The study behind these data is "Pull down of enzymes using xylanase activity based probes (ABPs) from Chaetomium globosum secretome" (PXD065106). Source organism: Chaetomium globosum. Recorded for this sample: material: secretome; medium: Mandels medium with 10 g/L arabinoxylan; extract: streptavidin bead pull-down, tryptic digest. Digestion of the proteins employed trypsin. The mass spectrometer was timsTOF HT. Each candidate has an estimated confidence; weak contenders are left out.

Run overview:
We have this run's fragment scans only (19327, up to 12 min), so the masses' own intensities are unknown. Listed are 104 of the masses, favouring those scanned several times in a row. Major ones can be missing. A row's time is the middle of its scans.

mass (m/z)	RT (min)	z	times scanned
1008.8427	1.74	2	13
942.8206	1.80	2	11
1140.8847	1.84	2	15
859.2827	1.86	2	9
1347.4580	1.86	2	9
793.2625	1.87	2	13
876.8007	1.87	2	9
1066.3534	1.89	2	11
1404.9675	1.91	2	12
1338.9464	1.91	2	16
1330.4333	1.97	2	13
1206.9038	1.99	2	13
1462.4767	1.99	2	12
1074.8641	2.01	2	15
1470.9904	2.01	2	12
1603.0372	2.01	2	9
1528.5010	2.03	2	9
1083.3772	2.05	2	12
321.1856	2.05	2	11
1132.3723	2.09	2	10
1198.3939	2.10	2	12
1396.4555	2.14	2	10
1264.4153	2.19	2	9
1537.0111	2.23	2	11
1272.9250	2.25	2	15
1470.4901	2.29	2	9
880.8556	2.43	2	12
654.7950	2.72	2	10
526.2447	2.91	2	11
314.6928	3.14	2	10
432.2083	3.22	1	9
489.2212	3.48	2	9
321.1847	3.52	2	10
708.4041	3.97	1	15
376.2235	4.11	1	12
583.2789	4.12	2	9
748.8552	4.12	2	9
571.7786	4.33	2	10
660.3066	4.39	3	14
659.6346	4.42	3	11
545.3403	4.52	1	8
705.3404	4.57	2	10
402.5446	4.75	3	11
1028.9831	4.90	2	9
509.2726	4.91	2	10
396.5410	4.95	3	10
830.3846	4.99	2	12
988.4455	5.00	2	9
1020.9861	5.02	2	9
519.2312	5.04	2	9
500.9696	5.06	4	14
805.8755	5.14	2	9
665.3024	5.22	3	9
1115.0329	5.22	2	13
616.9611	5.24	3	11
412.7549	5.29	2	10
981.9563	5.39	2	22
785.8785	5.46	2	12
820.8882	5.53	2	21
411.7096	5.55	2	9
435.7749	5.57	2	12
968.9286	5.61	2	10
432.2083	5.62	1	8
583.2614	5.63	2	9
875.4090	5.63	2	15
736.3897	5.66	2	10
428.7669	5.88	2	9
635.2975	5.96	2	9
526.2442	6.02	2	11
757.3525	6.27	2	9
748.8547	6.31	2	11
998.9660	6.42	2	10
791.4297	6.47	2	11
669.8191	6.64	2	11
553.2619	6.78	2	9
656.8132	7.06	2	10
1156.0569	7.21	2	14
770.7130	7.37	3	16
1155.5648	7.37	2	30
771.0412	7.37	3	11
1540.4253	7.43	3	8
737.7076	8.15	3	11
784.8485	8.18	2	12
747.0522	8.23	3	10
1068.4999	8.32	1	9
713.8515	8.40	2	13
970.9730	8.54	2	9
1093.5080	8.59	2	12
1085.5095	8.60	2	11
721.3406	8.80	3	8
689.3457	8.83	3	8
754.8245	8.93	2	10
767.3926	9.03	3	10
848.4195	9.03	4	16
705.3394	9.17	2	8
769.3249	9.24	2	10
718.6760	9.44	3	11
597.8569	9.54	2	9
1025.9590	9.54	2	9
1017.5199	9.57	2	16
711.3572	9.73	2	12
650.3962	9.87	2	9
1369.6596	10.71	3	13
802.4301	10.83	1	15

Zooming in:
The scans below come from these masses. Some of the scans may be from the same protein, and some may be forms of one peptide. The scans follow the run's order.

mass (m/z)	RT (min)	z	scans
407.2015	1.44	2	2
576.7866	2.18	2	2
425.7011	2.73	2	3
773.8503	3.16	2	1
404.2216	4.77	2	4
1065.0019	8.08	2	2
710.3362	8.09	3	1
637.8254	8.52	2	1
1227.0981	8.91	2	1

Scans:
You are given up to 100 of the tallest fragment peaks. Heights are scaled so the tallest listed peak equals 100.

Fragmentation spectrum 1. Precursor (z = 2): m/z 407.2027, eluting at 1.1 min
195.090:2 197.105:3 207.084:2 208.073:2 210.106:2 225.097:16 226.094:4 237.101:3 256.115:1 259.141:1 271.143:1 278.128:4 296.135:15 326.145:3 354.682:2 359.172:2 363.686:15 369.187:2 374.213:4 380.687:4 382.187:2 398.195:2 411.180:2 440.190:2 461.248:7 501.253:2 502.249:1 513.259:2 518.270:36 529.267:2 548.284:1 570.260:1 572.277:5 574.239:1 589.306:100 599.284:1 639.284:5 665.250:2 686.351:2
Likeliest peptide: SHAGSGAAR
Confidence: high, 99%
Close rivals: none in contention
Source protein: Ecp2 effector protein-like domain-containing protein (CHGG_08446, Q2GUA8)
Fragment annotation:
  374.21 y4
  461.25 y5
  518.27 y6
  589.31 y7
  363.69 y8++
  225.10 b2
  296.14 b3
  440.19 b5
  639.28 b8
  572.28 y7-NH3
  354.68 y8-H2O++
  278.13 b3-H2O
  197.11 a2
  398.20 precursor-H2O++

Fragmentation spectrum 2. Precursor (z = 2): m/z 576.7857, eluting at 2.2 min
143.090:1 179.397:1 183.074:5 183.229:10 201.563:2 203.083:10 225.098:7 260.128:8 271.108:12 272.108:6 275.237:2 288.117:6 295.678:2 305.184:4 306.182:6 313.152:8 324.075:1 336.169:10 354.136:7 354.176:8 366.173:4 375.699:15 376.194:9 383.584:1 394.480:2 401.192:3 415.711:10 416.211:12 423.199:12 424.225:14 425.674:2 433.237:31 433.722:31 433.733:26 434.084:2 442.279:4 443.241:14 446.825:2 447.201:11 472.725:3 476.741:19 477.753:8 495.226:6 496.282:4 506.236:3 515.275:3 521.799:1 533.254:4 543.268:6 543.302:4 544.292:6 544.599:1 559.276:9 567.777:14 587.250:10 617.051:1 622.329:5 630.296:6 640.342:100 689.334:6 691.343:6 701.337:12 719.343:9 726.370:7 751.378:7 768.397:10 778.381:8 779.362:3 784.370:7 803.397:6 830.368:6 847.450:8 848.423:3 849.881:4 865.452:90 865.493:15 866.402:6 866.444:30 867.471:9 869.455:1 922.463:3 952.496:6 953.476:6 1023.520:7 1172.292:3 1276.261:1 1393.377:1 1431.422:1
Likeliest peptide: [Acetyl]-SASPQPTHSAK
Confidence: high, 98%
Close rivals: none in contention
Source protein: K Homology domain-containing protein (CHGG_00920, Q2HFT4)
Fragment annotation:
  305.18 y3
  640.34 y6
  768.40 y7
  865.45 y8
  433.24 y8++
  952.50 y9
  476.74 y9++
  1023.52 y10
  288.12 b3
  424.23 y4-H2O
  622.33 y6-H2O
  751.38 y7-NH3
  375.70 y7-H2O++
  376.19 y7-NH3++
  847.45 y8-H2O
  848.42 y8-NH3
  183.07 b2-H2O
  495.23 b5-H2O
  830.37 b8-H2O
  260.13 a3
  567.78 precursor-H2O++
  225.10 int HS
  313.15 int SPQ
  423.20 int PTHS

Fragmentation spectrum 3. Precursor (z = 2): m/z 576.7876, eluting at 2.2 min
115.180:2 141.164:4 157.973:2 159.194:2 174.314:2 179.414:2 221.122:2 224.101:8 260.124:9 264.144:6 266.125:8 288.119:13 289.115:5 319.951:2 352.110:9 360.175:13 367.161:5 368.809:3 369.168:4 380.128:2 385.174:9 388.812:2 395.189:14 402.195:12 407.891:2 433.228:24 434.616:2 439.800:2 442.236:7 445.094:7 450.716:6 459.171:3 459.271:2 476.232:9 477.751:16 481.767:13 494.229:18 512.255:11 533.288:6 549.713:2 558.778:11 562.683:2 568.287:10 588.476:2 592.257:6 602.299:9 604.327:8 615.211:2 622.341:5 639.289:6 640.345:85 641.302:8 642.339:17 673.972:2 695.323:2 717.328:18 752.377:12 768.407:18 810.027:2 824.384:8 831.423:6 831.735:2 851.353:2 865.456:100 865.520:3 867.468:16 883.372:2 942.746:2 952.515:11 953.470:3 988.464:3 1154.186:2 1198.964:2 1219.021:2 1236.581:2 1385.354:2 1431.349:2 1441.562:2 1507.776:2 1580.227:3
The same precursor as scan 2 and at about the same time. The peaks in common include scan 2's b3, y6, y7, y8 and y8++.
Likeliest peptide: [Acetyl]-SASPQPTHSAK
Confidence: fairly high, 95%
Close rivals: none in contention
Source protein: K Homology domain-containing protein (CHGG_00920, Q2HFT4)
Fragment annotation:
  442.24 y4
  640.35 y6
  768.41 y7
  865.46 y8
  433.23 y8++
  512.26 y10++
  288.12 b3
  385.17 b4
  622.34 y6-H2O
  367.16 b4-H2O
  988.46 b10-H2O
  260.12 a3

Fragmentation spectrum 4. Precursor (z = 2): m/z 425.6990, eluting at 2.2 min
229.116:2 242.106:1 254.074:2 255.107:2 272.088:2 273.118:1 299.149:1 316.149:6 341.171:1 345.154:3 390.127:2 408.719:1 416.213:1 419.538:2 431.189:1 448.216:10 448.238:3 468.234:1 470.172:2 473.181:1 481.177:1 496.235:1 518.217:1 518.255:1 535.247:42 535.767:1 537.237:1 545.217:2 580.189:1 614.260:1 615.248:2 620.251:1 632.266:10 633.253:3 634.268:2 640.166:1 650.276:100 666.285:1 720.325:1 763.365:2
Likeliest peptide: SLDSSADR
Confidence: high, 99%
Close rivals: none in contention
Source protein: Ecp2 effector protein-like domain-containing protein (CHGG_08446, Q2GUA8)
Fragment annotation:
  448.22 y4
  535.25 y5
  650.28 y6
  763.37 y7
  316.15 b3
  273.12 y2-NH3
  431.19 y4-NH3
  518.22 y5-NH3
  632.27 y6-H2O
  633.25 y6-NH3
  229.12 int LD

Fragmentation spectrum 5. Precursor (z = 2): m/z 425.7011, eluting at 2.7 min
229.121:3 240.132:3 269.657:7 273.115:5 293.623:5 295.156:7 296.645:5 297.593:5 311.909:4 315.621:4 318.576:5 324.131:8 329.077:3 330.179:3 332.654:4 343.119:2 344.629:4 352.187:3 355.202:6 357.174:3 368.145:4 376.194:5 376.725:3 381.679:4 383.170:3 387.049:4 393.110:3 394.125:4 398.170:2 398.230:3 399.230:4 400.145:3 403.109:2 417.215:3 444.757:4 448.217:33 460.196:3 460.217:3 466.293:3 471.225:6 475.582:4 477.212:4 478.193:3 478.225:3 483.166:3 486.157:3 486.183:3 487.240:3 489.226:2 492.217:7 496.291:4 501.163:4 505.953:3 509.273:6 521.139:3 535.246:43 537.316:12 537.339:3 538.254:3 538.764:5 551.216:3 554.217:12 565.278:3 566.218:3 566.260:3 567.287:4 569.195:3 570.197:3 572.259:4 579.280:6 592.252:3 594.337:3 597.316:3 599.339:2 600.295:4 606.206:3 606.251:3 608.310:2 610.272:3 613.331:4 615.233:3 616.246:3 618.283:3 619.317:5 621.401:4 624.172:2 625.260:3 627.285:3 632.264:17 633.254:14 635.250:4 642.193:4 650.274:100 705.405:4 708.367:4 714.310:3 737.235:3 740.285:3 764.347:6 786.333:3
Same precursor as scan 4 and at about the same time. Shared peaks include scan 4's y4, y5 and y6.
Likeliest peptide: SLDSSADR
Confidence: fairly high, 85%
Close rivals: none in contention
Source protein: Ecp2 effector protein-like domain-containing protein (CHGG_08446, Q2GUA8)
Fragment annotation:
  448.22 y4
  535.25 y5
  650.27 y6
  273.12 y2-NH3
  632.26 y6-H2O
  633.25 y6-NH3

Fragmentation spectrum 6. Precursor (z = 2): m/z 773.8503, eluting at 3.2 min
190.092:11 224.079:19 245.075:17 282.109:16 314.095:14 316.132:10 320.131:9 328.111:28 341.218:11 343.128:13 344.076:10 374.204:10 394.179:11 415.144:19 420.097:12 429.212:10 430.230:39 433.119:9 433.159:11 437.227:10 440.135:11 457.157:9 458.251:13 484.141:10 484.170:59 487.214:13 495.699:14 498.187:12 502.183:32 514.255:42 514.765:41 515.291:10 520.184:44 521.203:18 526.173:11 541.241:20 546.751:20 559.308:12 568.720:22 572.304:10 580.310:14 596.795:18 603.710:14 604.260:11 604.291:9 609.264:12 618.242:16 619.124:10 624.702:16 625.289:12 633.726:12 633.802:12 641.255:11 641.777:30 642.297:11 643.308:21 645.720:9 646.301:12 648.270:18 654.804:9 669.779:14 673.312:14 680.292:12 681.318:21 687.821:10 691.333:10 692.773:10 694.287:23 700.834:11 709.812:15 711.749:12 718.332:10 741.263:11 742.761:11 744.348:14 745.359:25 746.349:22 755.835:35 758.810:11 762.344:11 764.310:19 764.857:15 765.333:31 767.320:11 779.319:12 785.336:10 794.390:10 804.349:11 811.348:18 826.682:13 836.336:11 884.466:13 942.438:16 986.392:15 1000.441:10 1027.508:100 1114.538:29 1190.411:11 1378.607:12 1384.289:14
Likeliest peptide: EDTSSPSVADQPDAK
Confidence: medium, 75%
Close rivals: none in contention
Source protein: K Homology domain-containing protein (CHGG_00920, Q2HFT4), if the peptide is right
Fragment annotation:
  430.23 y4
  673.31 y6
  744.35 y7
  1027.51 y10
  514.26 y10++
  1114.54 y11
  245.08 b2
  433.16 b4
  520.18 b5
  643.31 y13-NH3++
  328.11 b3-H2O
  415.14 b4-H2O
  502.18 b5-H2O
  785.34 b8-H2O
  764.86 precursor-H2O++
  765.33 precursor-NH3++

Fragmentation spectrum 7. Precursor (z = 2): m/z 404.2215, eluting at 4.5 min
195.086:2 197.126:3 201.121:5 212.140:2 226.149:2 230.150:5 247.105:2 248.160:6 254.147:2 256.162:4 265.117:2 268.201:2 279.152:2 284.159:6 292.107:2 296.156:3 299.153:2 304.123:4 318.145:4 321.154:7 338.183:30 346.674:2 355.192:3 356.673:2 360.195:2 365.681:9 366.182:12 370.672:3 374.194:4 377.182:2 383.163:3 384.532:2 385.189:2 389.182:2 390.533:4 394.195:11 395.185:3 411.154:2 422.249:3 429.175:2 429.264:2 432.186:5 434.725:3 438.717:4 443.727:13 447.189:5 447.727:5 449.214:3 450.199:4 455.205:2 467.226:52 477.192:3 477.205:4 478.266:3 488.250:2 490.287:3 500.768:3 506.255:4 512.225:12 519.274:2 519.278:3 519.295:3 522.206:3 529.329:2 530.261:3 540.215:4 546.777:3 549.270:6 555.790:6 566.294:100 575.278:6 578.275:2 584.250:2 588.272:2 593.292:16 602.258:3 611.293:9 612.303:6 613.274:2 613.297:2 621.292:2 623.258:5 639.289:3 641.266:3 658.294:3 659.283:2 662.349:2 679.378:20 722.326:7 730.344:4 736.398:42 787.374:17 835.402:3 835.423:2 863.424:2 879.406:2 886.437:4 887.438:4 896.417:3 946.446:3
Likeliest peptide: AGLVEYR
Confidence: high, 99%
Close rivals: none in contention
Source protein: Ecp2 effector protein-like domain-containing protein (CHGG_08446, Q2GUA8)
Fragment annotation:
  338.18 y2
  467.23 y3
  566.29 y4
  679.38 y5
  736.40 y6
  321.15 y2-NH3
  449.21 y3-H2O
  450.20 y3-NH3
  549.27 y4-NH3
  662.35 y5-NH3
  360.20 y6-NH3++

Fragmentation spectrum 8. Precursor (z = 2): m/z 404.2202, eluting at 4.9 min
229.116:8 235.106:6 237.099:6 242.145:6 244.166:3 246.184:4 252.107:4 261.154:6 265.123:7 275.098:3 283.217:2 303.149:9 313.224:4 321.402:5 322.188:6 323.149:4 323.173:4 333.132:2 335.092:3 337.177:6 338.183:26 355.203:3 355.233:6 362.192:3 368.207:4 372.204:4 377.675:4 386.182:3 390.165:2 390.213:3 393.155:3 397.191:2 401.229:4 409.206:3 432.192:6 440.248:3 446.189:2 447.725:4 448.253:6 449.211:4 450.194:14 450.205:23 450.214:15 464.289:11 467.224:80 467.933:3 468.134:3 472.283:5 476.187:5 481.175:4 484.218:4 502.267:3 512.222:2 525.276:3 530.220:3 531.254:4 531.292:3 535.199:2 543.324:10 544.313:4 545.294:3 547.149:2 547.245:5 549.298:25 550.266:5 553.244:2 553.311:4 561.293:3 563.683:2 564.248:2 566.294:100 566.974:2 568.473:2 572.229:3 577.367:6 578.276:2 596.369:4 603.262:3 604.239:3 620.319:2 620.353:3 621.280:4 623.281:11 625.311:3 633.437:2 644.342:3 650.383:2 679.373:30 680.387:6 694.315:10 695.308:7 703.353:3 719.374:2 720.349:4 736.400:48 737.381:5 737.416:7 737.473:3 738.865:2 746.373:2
The same precursor as scan 7 and at about the same time. Shared peaks include scan 7's y2, y3, y4, y5 and y6.
Likeliest peptide: AGLVEYR
Confidence: high, 98%
Close rivals: none in contention
Source protein: Ecp2 effector protein-like domain-containing protein (CHGG_08446, Q2GUA8)
Fragment annotation:
  338.18 y2
  467.22 y3
  566.29 y4
  679.37 y5
  736.40 y6
  449.21 y3-H2O
  450.19 y3-NH3
  719.37 y6-NH3
  229.12 int VE

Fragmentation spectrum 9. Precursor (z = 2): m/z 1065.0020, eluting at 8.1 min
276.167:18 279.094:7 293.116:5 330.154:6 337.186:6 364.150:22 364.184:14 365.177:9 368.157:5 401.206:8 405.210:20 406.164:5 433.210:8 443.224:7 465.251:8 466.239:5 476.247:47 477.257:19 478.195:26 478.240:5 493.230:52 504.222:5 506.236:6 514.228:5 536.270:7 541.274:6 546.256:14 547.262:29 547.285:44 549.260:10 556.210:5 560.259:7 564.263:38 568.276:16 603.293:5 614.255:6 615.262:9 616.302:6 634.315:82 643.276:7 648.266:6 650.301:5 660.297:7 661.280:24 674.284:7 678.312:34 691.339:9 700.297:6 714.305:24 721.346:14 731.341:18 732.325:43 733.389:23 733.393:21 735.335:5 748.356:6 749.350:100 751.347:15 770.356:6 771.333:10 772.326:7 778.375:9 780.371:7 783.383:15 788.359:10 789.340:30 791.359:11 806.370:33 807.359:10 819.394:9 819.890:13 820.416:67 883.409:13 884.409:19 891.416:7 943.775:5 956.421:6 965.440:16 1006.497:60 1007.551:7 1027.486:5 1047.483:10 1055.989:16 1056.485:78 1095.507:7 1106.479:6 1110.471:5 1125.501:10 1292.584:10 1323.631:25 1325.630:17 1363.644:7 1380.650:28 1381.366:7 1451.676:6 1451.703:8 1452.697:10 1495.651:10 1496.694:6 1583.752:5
Likeliest peptide: SLYEANAGPGYWSVSAAETR
Confidence: high, 99%
Close rivals: none in contention
Source protein: Ecp2 effector protein-like domain-containing protein (CHGG_08446, Q2GUA8)
Fragment annotation:
  276.17 y2
  405.21 y3
  476.25 y4
  547.29 y5
  634.32 y6
  733.39 y7
  820.42 y8
  1006.50 y9
  1323.63 y12
  1380.65 y13
  1451.70 y14
  783.38 y15++
  883.41 y17++
  364.18 b3
  493.23 b4
  564.26 b5
  678.31 b6
  749.35 b7
  806.37 b8
  616.30 y6-H2O
  1363.64 y13-NH3
  956.42 y18-NH3++
  546.26 b5-H2O
  660.30 b6-H2O
  661.28 b6-NH3
  731.34 b7-H2O
  732.33 b7-NH3
  788.36 b8-H2O
  789.34 b8-NH3
  1106.48 b11-NH3
  536.27 a5
  778.38 a8
  1055.99 precursor-H2O++
  1056.49 precursor-NH3++
  293.12 int YE
  364.15 int YEA
  478.20 int YEAN
  504.22 int PGYW
  1452.70 y14 M+1

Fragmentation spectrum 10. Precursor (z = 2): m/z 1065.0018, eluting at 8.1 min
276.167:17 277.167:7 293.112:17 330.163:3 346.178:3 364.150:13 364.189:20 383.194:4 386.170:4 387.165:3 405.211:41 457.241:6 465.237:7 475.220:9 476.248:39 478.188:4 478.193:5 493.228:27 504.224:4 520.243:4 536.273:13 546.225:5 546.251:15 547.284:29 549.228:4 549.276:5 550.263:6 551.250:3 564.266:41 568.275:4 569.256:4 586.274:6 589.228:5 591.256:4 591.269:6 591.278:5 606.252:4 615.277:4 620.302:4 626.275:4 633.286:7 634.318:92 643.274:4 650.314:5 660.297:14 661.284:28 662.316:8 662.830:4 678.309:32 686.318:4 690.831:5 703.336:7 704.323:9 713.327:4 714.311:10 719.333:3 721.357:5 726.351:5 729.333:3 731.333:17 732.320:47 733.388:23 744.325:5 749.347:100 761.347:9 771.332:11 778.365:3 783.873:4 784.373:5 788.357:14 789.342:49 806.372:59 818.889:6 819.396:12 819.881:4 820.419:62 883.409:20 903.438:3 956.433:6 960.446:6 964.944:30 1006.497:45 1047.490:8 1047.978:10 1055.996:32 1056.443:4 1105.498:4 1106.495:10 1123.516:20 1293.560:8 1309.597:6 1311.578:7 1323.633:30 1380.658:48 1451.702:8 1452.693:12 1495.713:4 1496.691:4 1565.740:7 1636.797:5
The same precursor as scan 9 and at about the same time. Recurring here: that scan's y6, y7, y8, y9, y12, y13, y14 and y17++.
Likeliest peptide: SLYEANAGPGYWSVSAAETR
Confidence: high, 99%
Close rivals: none in contention
Source protein: Ecp2 effector protein-like domain-containing protein (CHGG_08446, Q2GUA8)
Fragment annotation:
  276.17 y2
  405.21 y3
  476.25 y4
  547.28 y5
  634.32 y6
  733.39 y7
  820.42 y8
  1006.50 y9
  1323.63 y12
  662.32 y12++
  1380.66 y13
  690.83 y13++
  1451.70 y14
  726.35 y14++
  1565.74 y15
  1636.80 y16
  818.89 y16++
  883.41 y17++
  964.94 y18++
  364.19 b3
  493.23 b4
  564.27 b5
  678.31 b6
  749.35 b7
  806.37 b8
  903.44 b9
  960.45 b10
  1123.52 b11
  1309.60 b12
  1495.71 b14
  956.43 y18-NH3++
  346.18 b3-H2O
  475.22 b4-H2O
  546.25 b5-H2O
  660.30 b6-H2O
  661.28 b6-NH3
  731.33 b7-H2O
  732.32 b7-NH3
  788.36 b8-H2O
  789.34 b8-NH3
  1105.50 b11-H2O
  1106.50 b11-NH3
  465.24 a4
  536.27 a5
  650.31 a6
  721.36 a7
  1056.00 precursor-H2O++
  293.11 int YE
  364.15 int YEA
  386.17 int EANA
  478.19 int YEAN
  504.22 int PGYW
  591.26 int PGYWS
  1452.69 y14 M+1

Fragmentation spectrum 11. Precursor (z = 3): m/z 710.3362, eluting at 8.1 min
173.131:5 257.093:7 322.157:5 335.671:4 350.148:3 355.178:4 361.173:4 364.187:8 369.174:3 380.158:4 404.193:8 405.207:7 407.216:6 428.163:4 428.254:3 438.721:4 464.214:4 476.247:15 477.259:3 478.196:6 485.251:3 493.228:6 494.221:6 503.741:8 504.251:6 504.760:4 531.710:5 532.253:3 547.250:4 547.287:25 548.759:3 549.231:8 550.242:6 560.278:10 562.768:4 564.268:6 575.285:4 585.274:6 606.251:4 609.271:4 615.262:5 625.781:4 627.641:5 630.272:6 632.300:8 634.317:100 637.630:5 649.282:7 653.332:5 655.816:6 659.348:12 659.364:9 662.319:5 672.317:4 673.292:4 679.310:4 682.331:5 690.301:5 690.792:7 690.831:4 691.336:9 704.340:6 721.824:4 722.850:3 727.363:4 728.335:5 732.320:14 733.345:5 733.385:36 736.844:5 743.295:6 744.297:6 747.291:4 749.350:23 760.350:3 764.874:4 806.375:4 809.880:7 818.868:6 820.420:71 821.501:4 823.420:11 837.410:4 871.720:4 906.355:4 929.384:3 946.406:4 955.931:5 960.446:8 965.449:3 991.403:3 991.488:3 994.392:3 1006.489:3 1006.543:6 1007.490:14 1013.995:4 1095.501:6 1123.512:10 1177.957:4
Same neutral mass as scan 10, in a different charge state and at about the same time. Recurring here: scan 10's y4, y5, y6, y7, y8, y9, y12++ and y13++.
Likeliest peptide: SLYEANAGPGYWSVSAAETR
Confidence: high, 99%
Close rivals: none in contention
Source protein: Ecp2 effector protein-like domain-containing protein (CHGG_08446, Q2GUA8)
Fragment annotation:
  405.21 y3
  476.25 y4
  547.29 y5
  634.32 y6
  733.39 y7
  820.42 y8
  1006.49 y9
  585.27 y10++
  662.32 y12++
  690.83 y13++
  364.19 b3
  493.23 b4
  564.27 b5
  749.35 b7
  806.38 b8
  960.45 b10
  1123.51 b11
  682.33 y13-NH3++
  809.88 y16-H2O++
  955.93 y18-H2O++
  732.32 b7-NH3
  173.13 a2
  704.34 precursor-H2O+++
  322.16 int YW-CO
  350.15 int YW
  478.20 int YEAN

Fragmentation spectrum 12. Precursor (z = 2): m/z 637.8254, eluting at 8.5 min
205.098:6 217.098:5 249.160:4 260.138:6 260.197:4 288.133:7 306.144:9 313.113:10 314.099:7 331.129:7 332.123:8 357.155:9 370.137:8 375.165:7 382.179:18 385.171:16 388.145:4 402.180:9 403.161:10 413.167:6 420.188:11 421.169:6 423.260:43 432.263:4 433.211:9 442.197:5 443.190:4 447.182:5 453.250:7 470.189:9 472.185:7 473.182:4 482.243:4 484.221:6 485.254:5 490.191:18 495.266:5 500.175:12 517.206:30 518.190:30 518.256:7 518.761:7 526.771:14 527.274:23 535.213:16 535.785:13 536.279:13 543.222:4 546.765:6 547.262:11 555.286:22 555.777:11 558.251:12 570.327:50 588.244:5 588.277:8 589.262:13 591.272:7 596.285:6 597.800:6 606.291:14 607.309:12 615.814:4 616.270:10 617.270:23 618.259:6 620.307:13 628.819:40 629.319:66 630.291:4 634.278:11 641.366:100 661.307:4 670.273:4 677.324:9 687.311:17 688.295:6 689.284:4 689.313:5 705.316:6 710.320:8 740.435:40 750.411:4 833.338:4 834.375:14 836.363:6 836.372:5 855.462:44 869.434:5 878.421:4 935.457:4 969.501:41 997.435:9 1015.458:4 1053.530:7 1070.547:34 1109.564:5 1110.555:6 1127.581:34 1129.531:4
Likeliest peptide: FGTNDVAFYIK
Confidence: high, 99%
Close rivals: none in contention
Source protein: Ecp2 effector protein-like domain-containing protein (CHGG_08446, Q2GUA8)
Fragment annotation:
  260.20 y2
  423.26 y3
  570.33 y4
  641.37 y5
  740.44 y6
  855.46 y7
  969.50 y8
  485.25 y8++
  1070.55 y9
  535.79 y9++
  1127.58 y10
  205.10 b2
  306.14 b3
  420.19 b4
  535.21 b5
  634.28 b6
  705.32 b7
  1015.46 b9
  1053.53 y9-NH3
  526.77 y9-H2O++
  527.27 y9-NH3++
  1109.56 y10-H2O
  1110.56 y10-NH3
  555.29 y10-H2O++
  555.78 y10-NH3++
  288.13 b3-H2O
  402.18 b4-H2O
  403.16 b4-NH3
  517.21 b5-H2O
  518.19 b5-NH3
  616.27 b6-H2O
  687.31 b7-H2O
  688.30 b7-NH3
  834.38 b8-H2O
  997.44 b9-H2O
  606.29 a6
  677.32 a7
  628.82 precursor-H2O++
  629.32 precursor-NH3++
  382.18 int AFY
  388.15 int GTND
  433.21 int DVAF

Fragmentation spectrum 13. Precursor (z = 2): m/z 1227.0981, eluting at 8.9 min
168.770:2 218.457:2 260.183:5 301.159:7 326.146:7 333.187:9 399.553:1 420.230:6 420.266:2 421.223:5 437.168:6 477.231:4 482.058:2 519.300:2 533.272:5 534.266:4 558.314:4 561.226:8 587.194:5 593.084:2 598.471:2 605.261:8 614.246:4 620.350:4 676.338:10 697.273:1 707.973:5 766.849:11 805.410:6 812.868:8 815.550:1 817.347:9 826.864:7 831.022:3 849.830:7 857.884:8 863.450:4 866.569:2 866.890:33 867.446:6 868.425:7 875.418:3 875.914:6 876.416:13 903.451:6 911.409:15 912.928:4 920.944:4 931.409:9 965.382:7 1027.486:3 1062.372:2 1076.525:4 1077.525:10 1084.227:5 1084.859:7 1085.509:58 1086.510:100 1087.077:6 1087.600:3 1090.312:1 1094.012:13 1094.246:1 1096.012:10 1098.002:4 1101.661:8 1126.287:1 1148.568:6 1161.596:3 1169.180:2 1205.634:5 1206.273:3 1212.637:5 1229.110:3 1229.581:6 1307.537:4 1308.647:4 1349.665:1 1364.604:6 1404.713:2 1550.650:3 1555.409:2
Likeliest peptide: unknown

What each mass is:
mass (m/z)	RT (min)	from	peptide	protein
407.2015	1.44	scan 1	SHAGSGAAR	Ecp2 effector protein-like domain-containing protein (Q2GUA8)
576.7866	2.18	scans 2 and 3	[Acetyl]-SASPQPTHSAK	K Homology domain-containing protein (Q2HFT4)
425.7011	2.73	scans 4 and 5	SLDSSADR	Ecp2 effector protein-like domain-containing protein (Q2GUA8)
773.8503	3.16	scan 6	EDTSSPSVADQPDAK (uncertain)	K Homology domain-containing protein (Q2HFT4), if the peptide is right
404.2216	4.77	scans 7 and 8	AGLVEYR	Ecp2 effector protein-like domain-containing protein (Q2GUA8)
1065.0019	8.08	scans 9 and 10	SLYEANAGPGYWSVSAAETR	Ecp2 effector protein-like domain-containing protein (Q2GUA8)
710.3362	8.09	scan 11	SLYEANAGPGYWSVSAAETR	Ecp2 effector protein-like domain-containing protein (Q2GUA8)
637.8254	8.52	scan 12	FGTNDVAFYIK	Ecp2 effector protein-like domain-containing protein (Q2GUA8)
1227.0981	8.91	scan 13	unassigned	-

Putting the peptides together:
- Scans 1, 4, 5, 7, 8, 9, 10, 11 and 12: 5 peptides of Ecp2 effector protein-like domain-containing protein (CHGG_08446, Q2GUA8). These scans cover residues 73-100 and 126-152 of its 182 residues.